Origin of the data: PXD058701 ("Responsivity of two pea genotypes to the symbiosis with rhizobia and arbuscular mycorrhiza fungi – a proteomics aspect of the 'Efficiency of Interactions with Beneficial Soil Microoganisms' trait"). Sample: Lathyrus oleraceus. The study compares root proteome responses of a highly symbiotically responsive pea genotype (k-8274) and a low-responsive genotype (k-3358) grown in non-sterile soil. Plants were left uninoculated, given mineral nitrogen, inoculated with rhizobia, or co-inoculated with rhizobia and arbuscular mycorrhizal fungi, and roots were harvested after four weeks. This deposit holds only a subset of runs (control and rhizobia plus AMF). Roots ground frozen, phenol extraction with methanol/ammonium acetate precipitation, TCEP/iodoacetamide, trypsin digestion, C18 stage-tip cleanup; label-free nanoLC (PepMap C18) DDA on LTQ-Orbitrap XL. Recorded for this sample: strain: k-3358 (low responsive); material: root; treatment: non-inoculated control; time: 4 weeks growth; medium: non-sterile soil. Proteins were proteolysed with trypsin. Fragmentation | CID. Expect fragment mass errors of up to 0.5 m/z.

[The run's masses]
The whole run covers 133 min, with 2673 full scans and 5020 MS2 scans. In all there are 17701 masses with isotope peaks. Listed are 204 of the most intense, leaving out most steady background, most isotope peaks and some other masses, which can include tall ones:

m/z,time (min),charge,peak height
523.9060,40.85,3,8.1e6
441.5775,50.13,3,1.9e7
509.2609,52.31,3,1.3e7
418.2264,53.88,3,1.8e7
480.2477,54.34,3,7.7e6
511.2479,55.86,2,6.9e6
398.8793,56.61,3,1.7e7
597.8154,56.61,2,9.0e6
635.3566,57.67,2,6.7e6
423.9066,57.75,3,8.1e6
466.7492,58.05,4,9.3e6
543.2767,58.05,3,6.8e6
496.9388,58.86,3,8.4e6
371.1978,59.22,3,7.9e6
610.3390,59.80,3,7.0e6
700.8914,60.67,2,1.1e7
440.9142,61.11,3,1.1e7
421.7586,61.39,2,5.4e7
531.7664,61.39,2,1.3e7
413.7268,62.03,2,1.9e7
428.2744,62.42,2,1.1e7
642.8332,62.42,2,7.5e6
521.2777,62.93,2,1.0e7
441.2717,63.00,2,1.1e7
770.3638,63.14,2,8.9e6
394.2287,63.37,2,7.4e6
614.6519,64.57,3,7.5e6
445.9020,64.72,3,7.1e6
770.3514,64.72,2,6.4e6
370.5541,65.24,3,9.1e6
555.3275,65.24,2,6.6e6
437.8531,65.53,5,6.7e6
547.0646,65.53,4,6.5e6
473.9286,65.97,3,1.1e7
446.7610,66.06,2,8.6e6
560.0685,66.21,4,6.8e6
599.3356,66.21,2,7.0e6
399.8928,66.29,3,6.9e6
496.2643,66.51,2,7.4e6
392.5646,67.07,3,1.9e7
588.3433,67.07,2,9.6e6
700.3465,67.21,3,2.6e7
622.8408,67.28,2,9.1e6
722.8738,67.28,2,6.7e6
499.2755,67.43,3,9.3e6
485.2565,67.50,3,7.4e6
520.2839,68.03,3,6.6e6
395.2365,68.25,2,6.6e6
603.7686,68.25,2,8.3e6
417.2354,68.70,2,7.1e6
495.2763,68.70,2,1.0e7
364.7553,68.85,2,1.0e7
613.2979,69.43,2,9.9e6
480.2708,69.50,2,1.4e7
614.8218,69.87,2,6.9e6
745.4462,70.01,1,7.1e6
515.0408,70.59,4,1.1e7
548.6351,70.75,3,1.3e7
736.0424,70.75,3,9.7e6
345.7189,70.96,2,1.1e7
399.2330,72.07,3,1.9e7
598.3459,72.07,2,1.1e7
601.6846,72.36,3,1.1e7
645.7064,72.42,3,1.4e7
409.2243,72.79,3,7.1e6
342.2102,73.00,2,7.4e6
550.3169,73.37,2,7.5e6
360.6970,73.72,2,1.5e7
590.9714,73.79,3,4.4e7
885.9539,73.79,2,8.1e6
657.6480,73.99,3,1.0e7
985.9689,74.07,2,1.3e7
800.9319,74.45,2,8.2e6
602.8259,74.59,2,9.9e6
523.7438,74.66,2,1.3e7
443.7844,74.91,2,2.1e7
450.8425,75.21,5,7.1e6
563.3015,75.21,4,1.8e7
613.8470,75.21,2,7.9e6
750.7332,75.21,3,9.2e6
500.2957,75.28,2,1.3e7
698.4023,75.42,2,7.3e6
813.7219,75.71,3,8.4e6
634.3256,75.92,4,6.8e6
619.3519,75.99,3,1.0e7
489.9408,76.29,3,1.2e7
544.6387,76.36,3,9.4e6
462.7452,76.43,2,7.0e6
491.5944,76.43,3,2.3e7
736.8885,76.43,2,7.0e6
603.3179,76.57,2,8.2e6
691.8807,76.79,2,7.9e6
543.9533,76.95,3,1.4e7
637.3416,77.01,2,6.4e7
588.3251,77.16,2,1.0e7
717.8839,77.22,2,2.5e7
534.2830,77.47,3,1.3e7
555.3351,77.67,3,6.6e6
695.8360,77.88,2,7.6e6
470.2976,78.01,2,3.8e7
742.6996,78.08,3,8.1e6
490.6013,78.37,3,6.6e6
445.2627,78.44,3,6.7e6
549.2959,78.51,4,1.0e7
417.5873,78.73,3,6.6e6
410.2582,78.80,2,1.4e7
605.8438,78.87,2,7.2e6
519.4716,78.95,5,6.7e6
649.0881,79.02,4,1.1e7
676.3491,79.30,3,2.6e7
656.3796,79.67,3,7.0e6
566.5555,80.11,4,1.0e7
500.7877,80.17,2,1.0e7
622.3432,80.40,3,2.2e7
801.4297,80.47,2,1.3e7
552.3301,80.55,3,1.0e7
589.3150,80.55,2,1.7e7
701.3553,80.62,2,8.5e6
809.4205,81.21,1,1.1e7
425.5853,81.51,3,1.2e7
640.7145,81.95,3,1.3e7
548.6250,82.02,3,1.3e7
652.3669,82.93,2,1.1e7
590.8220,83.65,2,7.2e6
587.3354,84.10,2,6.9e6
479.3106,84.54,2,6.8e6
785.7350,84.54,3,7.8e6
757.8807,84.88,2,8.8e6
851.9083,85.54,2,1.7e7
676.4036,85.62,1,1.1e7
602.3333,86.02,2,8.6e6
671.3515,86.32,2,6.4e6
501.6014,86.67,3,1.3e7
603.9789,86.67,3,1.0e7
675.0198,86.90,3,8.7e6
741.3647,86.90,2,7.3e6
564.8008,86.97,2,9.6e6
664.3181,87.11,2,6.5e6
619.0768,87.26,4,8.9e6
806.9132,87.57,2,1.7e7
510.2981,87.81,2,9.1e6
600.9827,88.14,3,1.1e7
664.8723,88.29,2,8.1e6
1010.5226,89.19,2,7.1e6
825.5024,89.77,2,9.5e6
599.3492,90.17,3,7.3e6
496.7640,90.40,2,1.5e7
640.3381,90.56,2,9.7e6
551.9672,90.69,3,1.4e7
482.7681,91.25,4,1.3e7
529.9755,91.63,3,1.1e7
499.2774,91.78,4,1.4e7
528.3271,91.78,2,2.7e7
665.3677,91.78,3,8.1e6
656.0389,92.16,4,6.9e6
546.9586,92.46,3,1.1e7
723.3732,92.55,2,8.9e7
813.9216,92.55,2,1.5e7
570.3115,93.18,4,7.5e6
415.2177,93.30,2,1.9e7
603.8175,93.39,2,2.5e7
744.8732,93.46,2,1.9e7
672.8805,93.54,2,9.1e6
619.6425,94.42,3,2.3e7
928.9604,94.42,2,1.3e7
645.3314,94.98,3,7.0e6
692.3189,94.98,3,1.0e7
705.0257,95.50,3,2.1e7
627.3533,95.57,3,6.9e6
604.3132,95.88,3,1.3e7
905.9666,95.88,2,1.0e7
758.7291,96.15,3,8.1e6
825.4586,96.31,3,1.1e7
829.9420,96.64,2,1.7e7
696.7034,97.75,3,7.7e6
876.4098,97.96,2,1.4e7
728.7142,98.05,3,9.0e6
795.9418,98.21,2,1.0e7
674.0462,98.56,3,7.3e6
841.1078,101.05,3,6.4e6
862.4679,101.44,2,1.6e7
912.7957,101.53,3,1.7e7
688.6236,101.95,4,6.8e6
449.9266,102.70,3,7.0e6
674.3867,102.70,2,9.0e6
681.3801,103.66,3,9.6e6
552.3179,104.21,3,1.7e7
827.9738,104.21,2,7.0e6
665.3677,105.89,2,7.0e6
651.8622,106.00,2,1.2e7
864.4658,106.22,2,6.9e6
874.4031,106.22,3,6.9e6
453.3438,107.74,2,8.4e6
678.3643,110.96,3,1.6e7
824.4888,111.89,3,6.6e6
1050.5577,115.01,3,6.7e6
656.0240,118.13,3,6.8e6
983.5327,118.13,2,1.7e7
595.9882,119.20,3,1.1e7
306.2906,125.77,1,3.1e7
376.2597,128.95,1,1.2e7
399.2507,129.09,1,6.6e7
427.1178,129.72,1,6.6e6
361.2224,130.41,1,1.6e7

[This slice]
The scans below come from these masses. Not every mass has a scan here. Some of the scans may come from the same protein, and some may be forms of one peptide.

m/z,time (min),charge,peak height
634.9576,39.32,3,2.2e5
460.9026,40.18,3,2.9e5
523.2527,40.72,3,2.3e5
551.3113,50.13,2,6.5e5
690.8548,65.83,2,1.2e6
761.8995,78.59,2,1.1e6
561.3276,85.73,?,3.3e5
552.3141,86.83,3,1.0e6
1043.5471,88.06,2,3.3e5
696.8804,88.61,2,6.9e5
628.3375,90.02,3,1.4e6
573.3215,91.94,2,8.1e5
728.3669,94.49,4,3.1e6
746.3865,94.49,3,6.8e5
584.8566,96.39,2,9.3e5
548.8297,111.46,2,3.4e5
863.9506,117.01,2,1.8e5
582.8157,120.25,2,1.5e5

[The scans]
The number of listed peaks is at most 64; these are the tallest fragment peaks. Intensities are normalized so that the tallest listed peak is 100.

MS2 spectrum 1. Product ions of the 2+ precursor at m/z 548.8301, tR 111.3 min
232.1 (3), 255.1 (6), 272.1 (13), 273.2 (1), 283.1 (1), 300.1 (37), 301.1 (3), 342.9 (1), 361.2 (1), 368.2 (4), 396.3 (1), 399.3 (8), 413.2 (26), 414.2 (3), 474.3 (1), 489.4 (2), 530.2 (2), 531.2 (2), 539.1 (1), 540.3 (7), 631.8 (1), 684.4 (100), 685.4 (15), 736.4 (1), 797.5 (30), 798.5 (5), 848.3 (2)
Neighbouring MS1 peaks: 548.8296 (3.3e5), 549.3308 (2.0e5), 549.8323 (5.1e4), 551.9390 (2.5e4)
Putative peptide: WLIPLLEGR [confident, 99%]
Peak labels:
y6	684.4
b2	300.1
y7	797.5
b3	413.2
y6 isotope	685.4
a2	272.1
y7²⁺	399.3
y7 isotope	798.5
b3 isotope	414.2
y2	232.1
b6	736.4
y3	361.2

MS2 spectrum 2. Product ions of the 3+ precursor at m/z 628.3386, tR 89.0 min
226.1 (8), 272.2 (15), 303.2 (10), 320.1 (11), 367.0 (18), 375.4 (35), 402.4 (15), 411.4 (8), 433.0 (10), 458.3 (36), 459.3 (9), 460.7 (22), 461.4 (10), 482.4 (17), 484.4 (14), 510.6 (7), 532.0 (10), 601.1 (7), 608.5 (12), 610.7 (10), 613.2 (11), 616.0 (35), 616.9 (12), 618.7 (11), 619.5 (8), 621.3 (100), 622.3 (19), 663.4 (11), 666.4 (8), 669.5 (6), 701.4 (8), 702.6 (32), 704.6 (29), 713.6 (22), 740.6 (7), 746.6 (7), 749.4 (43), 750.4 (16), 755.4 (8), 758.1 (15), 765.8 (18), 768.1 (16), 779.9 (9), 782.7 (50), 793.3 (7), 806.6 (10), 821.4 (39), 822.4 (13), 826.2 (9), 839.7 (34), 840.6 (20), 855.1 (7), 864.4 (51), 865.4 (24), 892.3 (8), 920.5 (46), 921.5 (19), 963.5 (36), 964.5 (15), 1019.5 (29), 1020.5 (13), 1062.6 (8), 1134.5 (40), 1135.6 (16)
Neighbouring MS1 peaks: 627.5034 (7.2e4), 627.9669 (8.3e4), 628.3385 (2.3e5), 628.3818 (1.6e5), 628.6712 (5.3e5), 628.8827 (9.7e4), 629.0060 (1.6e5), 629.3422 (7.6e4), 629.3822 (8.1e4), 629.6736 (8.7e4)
Putative peptide: DSPYSSLLGLTKFADLR [possible, 40%]
Peak labels:
y5	621.3
b9	920.5
y6	749.4
b11	1134.5
y8	963.5
y6²⁺	375.4
b9²⁺	460.7
b9 isotope	921.5
y5 isotope	622.3
y8²⁺	482.4
b11 isotope	1135.6
y6 isotope	750.4
a3	272.2
y8 isotope	964.5
b16²⁺	855.1

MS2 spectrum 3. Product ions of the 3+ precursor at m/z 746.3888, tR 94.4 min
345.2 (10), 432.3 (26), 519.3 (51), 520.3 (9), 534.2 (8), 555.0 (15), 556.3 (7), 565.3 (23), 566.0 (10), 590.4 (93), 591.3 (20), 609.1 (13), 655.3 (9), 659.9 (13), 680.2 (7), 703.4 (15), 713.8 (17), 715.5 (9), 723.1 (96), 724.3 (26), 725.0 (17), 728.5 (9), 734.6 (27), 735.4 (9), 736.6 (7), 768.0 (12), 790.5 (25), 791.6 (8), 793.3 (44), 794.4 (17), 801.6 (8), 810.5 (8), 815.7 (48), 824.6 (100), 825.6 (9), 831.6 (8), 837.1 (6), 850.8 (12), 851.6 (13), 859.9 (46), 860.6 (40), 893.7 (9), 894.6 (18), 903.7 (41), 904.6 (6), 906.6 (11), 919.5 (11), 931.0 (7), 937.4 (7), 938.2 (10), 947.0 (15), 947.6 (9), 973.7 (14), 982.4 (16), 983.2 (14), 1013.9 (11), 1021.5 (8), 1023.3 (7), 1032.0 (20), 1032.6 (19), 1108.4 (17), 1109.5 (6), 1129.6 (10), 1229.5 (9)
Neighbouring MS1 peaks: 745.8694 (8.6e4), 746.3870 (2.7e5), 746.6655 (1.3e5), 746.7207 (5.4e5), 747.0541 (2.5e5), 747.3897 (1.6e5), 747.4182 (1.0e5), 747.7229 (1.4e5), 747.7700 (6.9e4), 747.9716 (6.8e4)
Putative peptide: IMQHSPVPMSPLESLASSAVR [confident, 99%]
Peak labels:
b15²⁺	824.6
y14²⁺	723.1
y6	590.4
y5	519.3
b15-H2O²⁺	815.7
b16²⁺	859.9
b7	793.3
b17²⁺	903.7
y4	432.3
y8	790.5
y11²⁺	565.3
y6 isotope	591.3
b20²⁺	1032.0
y10	1032.6
b17-H2O²⁺	894.6
b7 isotope	794.4
b10	1108.4
b19²⁺	982.4
y7	703.4
b18²⁺	947.0
b10²⁺	555.0
b19-H2O²⁺	973.7
b12²⁺	659.9
y12²⁺	609.1
b14²⁺	768.0
y9	919.5
y3	345.2
y11	1129.6
b13-H2O²⁺	715.5
y5 isotope	520.3
b9	1021.5
y8 isotope	791.6
y11-H2O²⁺	556.3
b10 isotope	1109.5

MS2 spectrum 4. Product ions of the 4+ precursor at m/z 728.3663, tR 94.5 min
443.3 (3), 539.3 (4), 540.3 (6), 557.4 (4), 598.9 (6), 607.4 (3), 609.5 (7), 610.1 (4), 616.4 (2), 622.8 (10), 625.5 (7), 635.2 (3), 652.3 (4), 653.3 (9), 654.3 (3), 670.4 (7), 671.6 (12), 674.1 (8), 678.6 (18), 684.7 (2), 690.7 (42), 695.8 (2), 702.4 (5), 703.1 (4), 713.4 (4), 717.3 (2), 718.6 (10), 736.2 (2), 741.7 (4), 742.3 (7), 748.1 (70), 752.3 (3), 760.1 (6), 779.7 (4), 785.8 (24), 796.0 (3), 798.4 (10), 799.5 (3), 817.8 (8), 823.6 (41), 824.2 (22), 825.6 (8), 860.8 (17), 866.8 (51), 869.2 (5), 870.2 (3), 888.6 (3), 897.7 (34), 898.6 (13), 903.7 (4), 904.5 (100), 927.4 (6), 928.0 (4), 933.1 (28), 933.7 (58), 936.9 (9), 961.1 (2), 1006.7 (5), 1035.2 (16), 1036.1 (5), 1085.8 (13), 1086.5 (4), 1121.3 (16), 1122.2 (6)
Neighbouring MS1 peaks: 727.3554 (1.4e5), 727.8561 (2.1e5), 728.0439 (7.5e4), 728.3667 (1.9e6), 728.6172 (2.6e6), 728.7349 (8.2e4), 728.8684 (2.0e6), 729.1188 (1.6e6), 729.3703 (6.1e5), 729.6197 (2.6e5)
Putative peptide: unknown

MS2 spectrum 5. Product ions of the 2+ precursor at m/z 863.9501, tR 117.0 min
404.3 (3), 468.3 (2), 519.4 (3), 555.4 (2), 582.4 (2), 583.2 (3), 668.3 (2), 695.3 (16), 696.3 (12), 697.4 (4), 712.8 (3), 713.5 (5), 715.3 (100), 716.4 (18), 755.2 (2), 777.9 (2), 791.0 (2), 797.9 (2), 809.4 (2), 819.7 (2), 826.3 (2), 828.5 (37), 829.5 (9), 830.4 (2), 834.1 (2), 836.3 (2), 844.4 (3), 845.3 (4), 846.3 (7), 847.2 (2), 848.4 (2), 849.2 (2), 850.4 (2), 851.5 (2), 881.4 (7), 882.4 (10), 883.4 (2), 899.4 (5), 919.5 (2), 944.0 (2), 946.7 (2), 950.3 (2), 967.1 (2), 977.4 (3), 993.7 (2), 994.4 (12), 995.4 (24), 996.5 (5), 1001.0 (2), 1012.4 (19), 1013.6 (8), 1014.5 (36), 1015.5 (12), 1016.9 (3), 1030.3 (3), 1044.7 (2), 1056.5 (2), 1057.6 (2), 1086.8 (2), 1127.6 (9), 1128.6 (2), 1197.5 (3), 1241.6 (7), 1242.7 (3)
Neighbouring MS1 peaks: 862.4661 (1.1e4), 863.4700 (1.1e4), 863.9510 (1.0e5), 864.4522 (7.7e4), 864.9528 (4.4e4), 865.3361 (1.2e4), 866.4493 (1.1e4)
Putative peptide: EGLWNLWIPVDSAAR [confident, 99%]
Peak labels:
y7	715.3
y8	828.5
y9	1014.5
b8-NH3	995.4
b8	1012.4
y7 isotope	716.4
b6-H2O	695.3
y9 isotope	1015.5
b8-H2O	994.4
b7-NH3	882.4
y10	1127.6
y8 isotope	829.5
b8 isotope	1013.6
b7-H2O	881.4
y11	1241.6
b7	899.4
b6	713.5
y11 isotope	1242.7
b5-NH3	583.2
y4	404.3
y5	519.4
b5-H2O	582.4
b4-H2O	468.3
y10 isotope	1128.6
b7-NH3 isotope	883.4

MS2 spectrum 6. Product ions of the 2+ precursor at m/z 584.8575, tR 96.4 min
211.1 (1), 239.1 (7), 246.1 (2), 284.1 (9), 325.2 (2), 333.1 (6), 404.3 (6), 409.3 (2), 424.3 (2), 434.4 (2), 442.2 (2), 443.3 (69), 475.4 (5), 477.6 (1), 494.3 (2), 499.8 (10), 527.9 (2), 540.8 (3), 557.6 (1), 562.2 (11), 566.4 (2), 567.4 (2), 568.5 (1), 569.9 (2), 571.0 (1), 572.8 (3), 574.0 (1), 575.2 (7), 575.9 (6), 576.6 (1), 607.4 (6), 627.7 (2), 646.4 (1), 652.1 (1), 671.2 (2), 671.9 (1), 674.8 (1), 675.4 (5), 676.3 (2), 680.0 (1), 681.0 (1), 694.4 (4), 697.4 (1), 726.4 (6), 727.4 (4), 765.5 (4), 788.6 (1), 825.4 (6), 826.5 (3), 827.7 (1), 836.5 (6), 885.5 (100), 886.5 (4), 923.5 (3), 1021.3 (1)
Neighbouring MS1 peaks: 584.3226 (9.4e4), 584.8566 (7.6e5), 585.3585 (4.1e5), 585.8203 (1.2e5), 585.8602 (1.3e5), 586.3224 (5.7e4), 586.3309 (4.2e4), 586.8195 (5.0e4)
Putative peptide: GLIPILSAASAR [confident, 99%]
Peak labels:
y9	885.5
y9²⁺	443.3
y6	562.2
y10²⁺	499.8
b3	284.1
y3	333.1
b9	836.5
b6	607.4
p-H2O²⁺	575.9
y4	404.3
y5	475.4
y7	675.4
b8	765.5
y9 isotope	886.5
b7	694.4
b10	923.5
b5	494.3
y7 isotope	676.3

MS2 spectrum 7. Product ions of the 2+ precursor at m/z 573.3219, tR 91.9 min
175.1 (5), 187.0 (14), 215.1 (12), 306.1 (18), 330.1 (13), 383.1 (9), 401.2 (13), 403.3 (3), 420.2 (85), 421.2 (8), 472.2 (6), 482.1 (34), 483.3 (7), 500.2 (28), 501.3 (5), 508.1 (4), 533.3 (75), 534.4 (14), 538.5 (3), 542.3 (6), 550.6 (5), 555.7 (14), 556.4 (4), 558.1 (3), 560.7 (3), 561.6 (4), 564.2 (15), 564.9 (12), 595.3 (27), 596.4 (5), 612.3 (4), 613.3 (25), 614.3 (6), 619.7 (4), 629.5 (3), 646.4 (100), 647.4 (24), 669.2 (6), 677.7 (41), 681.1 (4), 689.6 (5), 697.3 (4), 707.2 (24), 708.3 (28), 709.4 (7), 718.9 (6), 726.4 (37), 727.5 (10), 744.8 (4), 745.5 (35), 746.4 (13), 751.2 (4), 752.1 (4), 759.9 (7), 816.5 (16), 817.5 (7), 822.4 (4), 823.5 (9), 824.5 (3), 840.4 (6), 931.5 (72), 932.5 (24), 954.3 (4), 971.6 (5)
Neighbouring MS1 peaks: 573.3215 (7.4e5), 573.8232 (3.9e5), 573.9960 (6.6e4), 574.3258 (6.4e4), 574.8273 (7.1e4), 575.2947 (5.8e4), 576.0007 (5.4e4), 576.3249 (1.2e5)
Putative peptide: TLDAVLLNMR [confident, 99%]
Peak labels:
y5	646.4
y3	420.2
y4	533.3
y8	931.5
b7	726.4
y6	745.5
b5	500.2
b7-H2O	708.3
b6-H2O	595.3
b6	613.3
y5 isotope	647.4
y8 isotope	932.5
y2	306.1
y7	816.5
p-H2O²⁺	564.2
a2	187.0
y4 isotope	534.4
y6 isotope	746.4
b3	330.1
b4	401.2
b2	215.1
b7 isotope	727.5
b8-NH3	823.5
b4-H2O	383.1
y3 isotope	421.2
y7 isotope	817.5
b7-H2O isotope	709.4
b6 isotope	614.3
a5	472.2
b8	840.4
b5 isotope	501.3
b6-H2O isotope	596.4
y1	175.1
b9	971.6
b8-H2O	822.4
b8-NH3 isotope	824.5

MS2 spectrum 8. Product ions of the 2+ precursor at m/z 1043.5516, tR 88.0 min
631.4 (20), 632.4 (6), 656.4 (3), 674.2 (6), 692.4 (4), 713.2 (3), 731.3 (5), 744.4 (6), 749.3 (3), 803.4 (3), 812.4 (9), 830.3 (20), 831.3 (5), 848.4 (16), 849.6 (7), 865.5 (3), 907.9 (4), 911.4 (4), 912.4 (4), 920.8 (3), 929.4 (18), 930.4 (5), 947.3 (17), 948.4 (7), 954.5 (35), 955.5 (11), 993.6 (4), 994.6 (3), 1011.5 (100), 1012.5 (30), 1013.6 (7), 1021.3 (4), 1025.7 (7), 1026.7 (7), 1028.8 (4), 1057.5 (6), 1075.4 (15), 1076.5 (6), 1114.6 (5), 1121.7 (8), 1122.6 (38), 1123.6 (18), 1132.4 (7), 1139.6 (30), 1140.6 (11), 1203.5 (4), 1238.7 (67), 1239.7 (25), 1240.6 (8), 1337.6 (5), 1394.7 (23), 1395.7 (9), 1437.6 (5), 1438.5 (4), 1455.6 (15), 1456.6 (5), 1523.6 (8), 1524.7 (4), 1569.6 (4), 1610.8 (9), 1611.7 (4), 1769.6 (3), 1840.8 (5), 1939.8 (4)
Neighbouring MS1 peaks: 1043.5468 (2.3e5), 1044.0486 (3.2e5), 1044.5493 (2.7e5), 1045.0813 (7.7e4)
Putative peptide: VGDGFSEGVVQGPLINEAAVK [probable, 90%]
Peak labels:
y10	1011.5
y12	1238.7
y11-NH3	1122.6
y9	954.5
y11	1139.6
y10 isotope	1012.5
y12 isotope	1239.7
y14	1394.7
y6	631.4
b9-H2O	830.3
y11-NH3 isotope	1123.6
b10-H2O	929.4
b10	947.3
b9	848.4
b11	1075.4
b15	1455.6
y9 isotope	955.5
y11 isotope	1140.6
y14 isotope	1395.7
y16	1610.8
y11-H2O	1121.7
y15	1523.6
b10 isotope	948.4
b12	1132.4
b9 isotope	849.6
y7	744.4
b11 isotope	1076.5
b7-H2O	674.2
y6 isotope	632.4
b11-H2O	1057.5
b8-H2O	731.3
b15-H2O	1437.6
b19	1840.8
b10-H2O isotope	930.4
y13	1337.6
b12-H2O	1114.6
b15 isotope	1456.6
y15 isotope	1524.7
y16 isotope	1611.7
y18²⁺	907.9
b15-H2O isotope	1438.5
y10-H2O	993.6
b20	1939.8
b16	1569.6
b8	749.3

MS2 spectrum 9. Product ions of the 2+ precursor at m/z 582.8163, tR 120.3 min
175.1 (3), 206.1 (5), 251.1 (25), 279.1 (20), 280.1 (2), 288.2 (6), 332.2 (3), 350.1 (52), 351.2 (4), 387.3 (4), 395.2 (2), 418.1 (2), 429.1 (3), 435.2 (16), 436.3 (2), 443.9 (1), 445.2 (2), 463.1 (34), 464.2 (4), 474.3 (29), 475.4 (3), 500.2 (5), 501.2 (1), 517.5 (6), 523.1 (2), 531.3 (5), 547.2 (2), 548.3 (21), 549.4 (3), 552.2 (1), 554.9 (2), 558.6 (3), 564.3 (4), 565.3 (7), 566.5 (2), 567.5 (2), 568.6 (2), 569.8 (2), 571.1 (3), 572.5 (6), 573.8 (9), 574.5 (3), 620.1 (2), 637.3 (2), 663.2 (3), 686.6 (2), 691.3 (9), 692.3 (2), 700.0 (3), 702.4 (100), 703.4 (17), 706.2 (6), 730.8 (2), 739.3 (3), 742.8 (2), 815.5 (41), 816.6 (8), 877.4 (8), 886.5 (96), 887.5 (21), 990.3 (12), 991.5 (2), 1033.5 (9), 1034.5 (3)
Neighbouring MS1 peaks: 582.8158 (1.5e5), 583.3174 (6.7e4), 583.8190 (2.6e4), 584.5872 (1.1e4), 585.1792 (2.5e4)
Putative peptide: MFALIDWLR [confident, 99%]
Peak labels:
y5	702.4
y7	886.5
b3	350.1
y6	815.5
b4	463.1
y3	474.3
a2	251.1
y7 isotope	887.5
a5	548.3
b2	279.1
y5 isotope	703.4
a4 or y7-H2O²⁺	435.2
b8	990.3
y8	1033.5
p-H2O²⁺	573.8
b6	691.3
b7	877.4
y6 isotope	816.6
y2	288.2
b3 isotope	351.2
b4 isotope	464.2
b3-H2O	332.2
y3 isotope	475.4
y1	175.1
y8 isotope	1034.5
b4-H2O	445.2
b8 isotope	991.5
b6 isotope	692.3

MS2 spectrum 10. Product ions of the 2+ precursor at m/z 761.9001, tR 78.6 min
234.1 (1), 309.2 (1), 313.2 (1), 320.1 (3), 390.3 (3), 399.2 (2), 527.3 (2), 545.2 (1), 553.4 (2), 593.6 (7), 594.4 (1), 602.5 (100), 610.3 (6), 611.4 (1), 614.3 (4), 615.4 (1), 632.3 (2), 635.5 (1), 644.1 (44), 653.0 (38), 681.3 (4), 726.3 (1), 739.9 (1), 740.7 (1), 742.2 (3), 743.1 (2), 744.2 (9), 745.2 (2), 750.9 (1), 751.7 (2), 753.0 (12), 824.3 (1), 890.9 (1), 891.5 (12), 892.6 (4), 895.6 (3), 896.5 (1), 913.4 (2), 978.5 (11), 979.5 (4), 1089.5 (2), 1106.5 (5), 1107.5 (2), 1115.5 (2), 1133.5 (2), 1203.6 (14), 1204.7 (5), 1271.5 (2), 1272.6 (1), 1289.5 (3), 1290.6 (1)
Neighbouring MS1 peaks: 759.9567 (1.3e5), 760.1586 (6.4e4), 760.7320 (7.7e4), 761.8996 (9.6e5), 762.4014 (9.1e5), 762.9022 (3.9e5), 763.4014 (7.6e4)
Putative peptide: AFTPQSPLAGYGVSK [confident, 99%]
Peak labels:
y12²⁺	602.5
y13-H2O²⁺	644.1
y13²⁺	653.0
y12	1203.6
y9	891.5
p-H2O²⁺	753.0
y10	978.5
y6	610.3
y12 isotope	1204.7
y11	1106.5
y9 isotope	892.6
b6-H2O	614.3
y7	681.3
y10 isotope	979.5
b3	320.1
b9-H2O	895.6
y4	390.3
b13	1289.5
b6	632.3
b13-H2O	1271.5
b9	913.4
y11 isotope	1107.5
b13 isotope	1290.6
y6 isotope	611.4
y2	234.1
b6-H2O isotope	615.4

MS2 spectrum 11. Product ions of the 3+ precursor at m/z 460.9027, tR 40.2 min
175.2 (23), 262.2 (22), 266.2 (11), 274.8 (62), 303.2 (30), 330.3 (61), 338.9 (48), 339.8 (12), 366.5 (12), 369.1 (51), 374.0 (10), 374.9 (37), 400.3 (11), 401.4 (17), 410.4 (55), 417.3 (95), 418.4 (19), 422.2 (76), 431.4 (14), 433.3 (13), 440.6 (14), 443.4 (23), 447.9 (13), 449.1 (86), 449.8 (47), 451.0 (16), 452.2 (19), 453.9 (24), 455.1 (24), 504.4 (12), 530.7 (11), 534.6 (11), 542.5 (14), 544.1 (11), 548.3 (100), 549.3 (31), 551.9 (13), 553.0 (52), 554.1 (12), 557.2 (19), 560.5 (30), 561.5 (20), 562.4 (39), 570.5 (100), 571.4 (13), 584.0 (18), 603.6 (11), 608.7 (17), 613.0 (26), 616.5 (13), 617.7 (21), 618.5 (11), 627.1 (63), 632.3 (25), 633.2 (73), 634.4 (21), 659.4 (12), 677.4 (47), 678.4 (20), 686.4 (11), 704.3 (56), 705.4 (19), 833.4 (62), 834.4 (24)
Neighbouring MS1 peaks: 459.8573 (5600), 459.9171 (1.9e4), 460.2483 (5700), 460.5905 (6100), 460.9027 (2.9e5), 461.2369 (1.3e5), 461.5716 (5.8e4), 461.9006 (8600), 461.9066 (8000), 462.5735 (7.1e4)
Putative peptide: LRYDRDAQTSR [probable, 85%]
Peak labels:
b4	548.3
y7²⁺	417.3
y7	833.4
b4²⁺	274.8
b5	704.3
b6²⁺	410.4
y6	677.4
y5	562.4
b4 isotope	549.3
b9²⁺	560.5
p-H2O³⁺	455.1
y7 isotope	834.4
y1	175.2
y2	262.2
y6 isotope	678.4
b5 isotope	705.4
b3	433.3
b5-H2O	686.4

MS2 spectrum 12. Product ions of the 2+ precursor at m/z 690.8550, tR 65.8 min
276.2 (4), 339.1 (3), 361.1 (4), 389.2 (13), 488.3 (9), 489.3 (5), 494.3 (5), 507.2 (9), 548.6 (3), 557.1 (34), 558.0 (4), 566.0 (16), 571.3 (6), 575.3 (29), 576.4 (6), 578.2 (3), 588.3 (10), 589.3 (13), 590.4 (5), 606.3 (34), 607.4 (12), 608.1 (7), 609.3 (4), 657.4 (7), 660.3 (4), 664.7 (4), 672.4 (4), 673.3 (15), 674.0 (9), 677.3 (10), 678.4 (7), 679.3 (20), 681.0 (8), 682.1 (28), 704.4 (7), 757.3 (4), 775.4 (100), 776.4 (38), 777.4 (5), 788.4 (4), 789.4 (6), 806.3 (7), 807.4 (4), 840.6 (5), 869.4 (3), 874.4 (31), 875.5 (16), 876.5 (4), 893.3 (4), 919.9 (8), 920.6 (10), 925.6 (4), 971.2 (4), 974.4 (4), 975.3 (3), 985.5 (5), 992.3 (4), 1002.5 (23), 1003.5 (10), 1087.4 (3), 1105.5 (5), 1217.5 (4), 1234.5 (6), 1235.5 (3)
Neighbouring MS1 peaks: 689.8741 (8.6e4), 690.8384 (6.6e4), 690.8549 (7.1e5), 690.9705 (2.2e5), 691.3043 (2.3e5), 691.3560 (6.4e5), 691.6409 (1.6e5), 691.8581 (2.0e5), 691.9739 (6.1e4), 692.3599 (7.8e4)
Putative peptide: YSQQVAESVLEK [confident, 99%]
Peak labels:
y7	775.4
y7 isotope	776.4
b5	606.3
y8	874.4
y5	575.3
p-H2O²⁺	682.1
y9	1002.5
y8 isotope	875.5
y10²⁺	566.0
b5-NH3	589.3
y3	389.2
b5 isotope	607.4
b5-H2O	588.3
b6	677.3
y9 isotope	1003.5
b4	507.2
y4	488.3
b7	806.3
y6	704.4
y5 isotope	576.4
b11	1234.5
b10	1105.5
y9-NH3	985.5
b5-NH3 isotope	590.4
b8	893.3
b9-H2O	974.4
y2	276.2
b9	992.3
b6-NH3	660.3
b7-H2O	788.4
b3-H2O	361.1
b7 isotope	807.4
y7-H2O	757.3
b11 isotope	1235.5
b10-H2O	1087.4
a5	578.2

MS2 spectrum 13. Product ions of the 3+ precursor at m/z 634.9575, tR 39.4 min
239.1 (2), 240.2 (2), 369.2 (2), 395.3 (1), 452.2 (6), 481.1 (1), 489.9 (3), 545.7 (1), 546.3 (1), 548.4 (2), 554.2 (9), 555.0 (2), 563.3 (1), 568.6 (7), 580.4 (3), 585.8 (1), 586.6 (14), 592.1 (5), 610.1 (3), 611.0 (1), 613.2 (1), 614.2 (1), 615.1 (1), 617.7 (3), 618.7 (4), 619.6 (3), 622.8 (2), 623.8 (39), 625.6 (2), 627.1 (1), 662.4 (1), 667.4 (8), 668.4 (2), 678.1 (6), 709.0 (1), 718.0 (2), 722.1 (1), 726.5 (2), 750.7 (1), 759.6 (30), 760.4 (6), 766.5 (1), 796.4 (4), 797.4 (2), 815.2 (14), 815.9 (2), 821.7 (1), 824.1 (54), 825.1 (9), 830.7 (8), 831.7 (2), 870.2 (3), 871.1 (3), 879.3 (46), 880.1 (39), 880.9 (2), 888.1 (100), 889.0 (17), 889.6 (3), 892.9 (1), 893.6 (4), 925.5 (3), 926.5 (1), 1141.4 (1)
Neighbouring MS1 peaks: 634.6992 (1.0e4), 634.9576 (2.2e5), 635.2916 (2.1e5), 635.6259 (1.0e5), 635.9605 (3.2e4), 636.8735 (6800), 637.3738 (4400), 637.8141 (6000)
Putative peptide: KQEYGRSEEESQGYGR [confident, 99%]
Peak labels:
y15²⁺	888.1
y14²⁺	824.1
y13²⁺	759.6
y15-H2O³⁺ or y15-NH3³⁺	586.6
y14-H2O²⁺ or y14-NH3²⁺	815.2
b9²⁺	554.2
y6	667.4
y4	452.2
y12²⁺	678.1
b10²⁺	618.7
y7	796.4
y5	580.4
y8	925.5
b8²⁺	489.9
b2-NH3	240.2
y6 isotope	668.4
y7 isotope	797.4
y8 isotope	926.5

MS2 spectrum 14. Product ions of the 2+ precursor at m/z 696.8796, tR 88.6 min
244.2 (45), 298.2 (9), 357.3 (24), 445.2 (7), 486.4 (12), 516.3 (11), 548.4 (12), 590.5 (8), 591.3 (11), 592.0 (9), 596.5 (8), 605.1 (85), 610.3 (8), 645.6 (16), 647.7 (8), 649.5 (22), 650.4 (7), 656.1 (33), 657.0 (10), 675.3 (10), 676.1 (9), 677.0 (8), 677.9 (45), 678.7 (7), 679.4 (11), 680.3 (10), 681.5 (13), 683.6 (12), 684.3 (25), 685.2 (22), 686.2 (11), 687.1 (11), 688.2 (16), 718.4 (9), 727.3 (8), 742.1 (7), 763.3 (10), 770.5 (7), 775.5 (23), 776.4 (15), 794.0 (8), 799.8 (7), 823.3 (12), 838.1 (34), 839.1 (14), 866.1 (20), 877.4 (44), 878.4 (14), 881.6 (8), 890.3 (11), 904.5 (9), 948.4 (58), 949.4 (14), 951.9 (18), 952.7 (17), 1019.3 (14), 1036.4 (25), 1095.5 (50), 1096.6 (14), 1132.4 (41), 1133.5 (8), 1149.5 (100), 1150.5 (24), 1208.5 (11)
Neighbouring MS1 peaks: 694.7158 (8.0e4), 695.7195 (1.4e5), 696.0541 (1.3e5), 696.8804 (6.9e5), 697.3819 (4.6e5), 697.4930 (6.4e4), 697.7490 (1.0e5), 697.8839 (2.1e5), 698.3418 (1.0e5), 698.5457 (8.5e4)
Putative peptide: AILFANNYELPK [confident, 99%]
Peak labels:
b10	1149.5
y10²⁺	605.1
y8	948.4
y9	1095.5
y2	244.2
y7	877.4
b10-NH3	1132.4
b9	1036.4
y3	357.3
b10 isotope	1150.5
y5	649.5
p-H2O²⁺	688.2
y7 isotope	878.4
b9-NH3	1019.3
y9 isotope	1096.6
y8 isotope	949.4
y9²⁺	548.4
y4	486.4
y10	1208.5
b5	516.3
y6	763.3
b3	298.2
b10-NH3 isotope	1133.5
b7-NH3	727.3
b4	445.2
y5 isotope	650.4

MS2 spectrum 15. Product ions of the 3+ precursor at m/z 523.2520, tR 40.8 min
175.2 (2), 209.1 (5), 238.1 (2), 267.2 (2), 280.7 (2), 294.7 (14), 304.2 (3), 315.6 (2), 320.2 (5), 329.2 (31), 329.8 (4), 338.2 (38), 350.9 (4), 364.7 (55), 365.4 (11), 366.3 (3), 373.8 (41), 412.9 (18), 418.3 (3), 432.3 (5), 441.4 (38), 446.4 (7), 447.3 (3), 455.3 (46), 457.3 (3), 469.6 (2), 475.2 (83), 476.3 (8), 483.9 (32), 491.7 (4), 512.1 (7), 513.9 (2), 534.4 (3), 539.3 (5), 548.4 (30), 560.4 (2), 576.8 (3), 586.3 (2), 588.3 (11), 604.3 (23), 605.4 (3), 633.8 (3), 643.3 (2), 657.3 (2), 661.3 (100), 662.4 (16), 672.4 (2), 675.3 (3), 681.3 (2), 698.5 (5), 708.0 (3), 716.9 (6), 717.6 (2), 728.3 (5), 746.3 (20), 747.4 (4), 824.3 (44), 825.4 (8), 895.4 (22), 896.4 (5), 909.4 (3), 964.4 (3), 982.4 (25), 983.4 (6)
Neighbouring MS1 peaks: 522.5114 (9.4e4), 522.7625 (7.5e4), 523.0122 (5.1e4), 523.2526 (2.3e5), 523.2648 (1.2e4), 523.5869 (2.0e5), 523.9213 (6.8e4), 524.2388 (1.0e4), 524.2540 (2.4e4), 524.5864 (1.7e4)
Putative peptide: unidentified

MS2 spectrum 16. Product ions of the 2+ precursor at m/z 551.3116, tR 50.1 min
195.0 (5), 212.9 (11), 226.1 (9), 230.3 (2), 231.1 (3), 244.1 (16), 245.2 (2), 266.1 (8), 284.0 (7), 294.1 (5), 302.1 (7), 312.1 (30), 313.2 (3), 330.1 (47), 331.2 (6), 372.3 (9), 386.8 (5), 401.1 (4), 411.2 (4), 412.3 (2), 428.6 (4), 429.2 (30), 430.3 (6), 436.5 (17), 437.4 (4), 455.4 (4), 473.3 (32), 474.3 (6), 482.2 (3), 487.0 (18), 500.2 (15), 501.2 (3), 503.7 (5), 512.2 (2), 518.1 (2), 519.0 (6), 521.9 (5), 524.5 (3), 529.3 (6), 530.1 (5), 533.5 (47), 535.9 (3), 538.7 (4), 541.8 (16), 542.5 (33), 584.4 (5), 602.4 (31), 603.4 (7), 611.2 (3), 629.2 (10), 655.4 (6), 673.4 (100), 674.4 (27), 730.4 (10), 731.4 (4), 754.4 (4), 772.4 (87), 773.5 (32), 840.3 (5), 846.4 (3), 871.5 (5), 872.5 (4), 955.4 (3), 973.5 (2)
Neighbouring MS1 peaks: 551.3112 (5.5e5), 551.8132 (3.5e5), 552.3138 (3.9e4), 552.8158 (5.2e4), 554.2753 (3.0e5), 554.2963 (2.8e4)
Putative peptide: [+42.0106]-STVVAETKPK [confident, 99%]
Peak labels:
y6	673.4
y7	772.4
b3	330.1
p-H2O²⁺	542.5
y7 isotope	773.5
y4	473.3
y5	602.4
b4	429.2
b3-H2O	312.1
y6 isotope	674.4
y9²⁺	487.0
y8²⁺	436.5
y2	244.1
b5	500.2
b6	629.2
b7	730.4
y3	372.3
y2-H2O	226.1
a3	302.1
y5 isotope	603.4
b4 isotope	430.3
y4 isotope	474.3
y6-H2O	655.4
y7²⁺	386.8
y8	871.5
y5-H2O	584.4
y7-H2O	754.4
b4-H2O	411.2
b7 isotope	731.4
y8 isotope	872.5
b9	955.4
b5-H2O	482.2
b2	231.1
b5 isotope	501.2

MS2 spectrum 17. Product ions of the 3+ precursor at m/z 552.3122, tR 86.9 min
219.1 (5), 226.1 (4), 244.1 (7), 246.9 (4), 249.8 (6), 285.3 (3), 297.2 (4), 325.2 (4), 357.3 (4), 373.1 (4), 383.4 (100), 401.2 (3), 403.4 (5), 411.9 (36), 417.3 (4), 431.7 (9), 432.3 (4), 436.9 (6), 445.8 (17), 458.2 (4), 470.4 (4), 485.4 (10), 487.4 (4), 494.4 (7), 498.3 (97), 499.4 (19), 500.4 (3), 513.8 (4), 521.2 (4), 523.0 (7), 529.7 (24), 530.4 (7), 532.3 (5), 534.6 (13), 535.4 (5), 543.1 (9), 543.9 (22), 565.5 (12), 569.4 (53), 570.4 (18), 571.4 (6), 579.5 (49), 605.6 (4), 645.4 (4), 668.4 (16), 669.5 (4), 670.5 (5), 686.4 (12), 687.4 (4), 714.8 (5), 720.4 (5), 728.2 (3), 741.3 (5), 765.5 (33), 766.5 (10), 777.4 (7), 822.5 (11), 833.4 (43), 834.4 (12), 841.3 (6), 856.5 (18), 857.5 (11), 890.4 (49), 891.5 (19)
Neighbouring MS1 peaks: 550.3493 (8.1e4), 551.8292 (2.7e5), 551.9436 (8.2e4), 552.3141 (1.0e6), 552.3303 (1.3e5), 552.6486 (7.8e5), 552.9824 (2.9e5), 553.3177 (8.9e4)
Putative peptide: ISREEAFGPVAPLLR [confident, 99%]
Peak labels:
y7²⁺	383.4
y4	498.3
y5	569.4
b11²⁺	579.5
b8	890.4
b7	833.4
y8²⁺	411.9
y7	765.5
b10²⁺	543.9
y4 isotope	499.4
b8 isotope	891.5
y5 isotope	570.4
b8²⁺	445.8
y6	668.4
b7 isotope	834.4
b6	686.4
y8	822.5
y7 isotope	766.5
y9²⁺ or b9-H2O²⁺	485.4
b9²⁺	494.4
b7²⁺	417.3
b6 isotope	687.4
b3	357.3
y6 isotope	669.5
y3	401.2

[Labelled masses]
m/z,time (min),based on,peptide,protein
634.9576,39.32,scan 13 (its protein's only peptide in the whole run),KQEYGRSEEESQGYGR,Uncharacterized protein (A0A9D5BFW8) (rests on one peptide)
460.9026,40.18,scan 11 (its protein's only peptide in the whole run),LRYDRDAQTSR,Fimbrin-5 (A0A9D4VUY1) (rests on one peptide)
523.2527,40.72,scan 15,unknown,-
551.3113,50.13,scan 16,[+42.0106]-STVVAETKPK,Pyruvate kinase (A0A9D4VQ02)
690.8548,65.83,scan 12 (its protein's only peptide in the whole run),YSQQVAESVLEK,UspA domain-containing protein (A0A9D4WD51) (rests on one peptide)
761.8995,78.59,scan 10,AFTPQSPLAGYGVSK,Enoyl reductase (ER) domain-containing protein (A0A9D4XLA9)
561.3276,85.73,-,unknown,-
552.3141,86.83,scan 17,ISREEAFGPVAPLLR,Succinate-semialdehyde dehydrogenase (A0A9D4YJN2)
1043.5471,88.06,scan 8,VGDGFSEGVVQGPLINEAAVK,Succinate-semialdehyde dehydrogenase (A0A9D4YJN2)
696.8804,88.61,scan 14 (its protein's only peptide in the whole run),AILFANNYELPK,Gfo/Idh/MocA-like oxidoreductase N-terminal domain-containing protein (A0A9D5GWY1) (rests on one peptide)
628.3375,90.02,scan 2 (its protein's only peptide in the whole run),DSPYSSLLGLTKFADLR (only a guess),"Cathepsin propeptide inhibitor domain-containing protein (A0A9D5BPW3), if the peptide is right (rests on one peptide)"
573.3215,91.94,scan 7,TLDAVLLNMR,Enoyl reductase (ER) domain-containing protein (A0A9D4XLA9)
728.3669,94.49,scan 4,unknown,-
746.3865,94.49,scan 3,IMQHSPVPMSPLESLASSAVR,Pyruvate kinase (A0A9D4VQ02)
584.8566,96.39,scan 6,GLIPILSAASAR,Pyruvate kinase (A0A9D4VQ02)
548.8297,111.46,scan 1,WLIPLLEGR,Acyl-CoA dehydrogenase ibr3 (A0A9D5BMW5)
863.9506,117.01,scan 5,EGLWNLWIPVDSAAR,Acyl-CoA dehydrogenase ibr3 (A0A9D5BMW5)
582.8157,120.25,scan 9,MFALIDWLR,Acyl-CoA dehydrogenase ibr3 (A0A9D5BMW5)

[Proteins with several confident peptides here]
- Scans 1, 5 and 9: 3 peptides of Acyl-CoA dehydrogenase ibr3 (KIW84_014321, A0A9D5BMW5). These scans cover residues 225-233, 476-490 and 563-571 of its 846 residues.
- Scans 3, 6 and 16: 3 peptides of Pyruvate kinase (KIW84_073431, A0A9D4VQ02). These scans cover residues 2-11, 358-378 and 441-452 of its 500 residues.
- Scans 7 and 10: 2 peptides of Enoyl reductase (ER) domain-containing protein (KIW84_046206, A0A9D4XLA9). These scans cover residues 71-85 and 236-245 of its 344 residues.
- Scans 8 and 17: 2 peptides of Succinate-semialdehyde dehydrogenase (KIW84_010327, A0A9D4YJN2). These scans cover residues 407-427 and 471-485 of its 575 residues.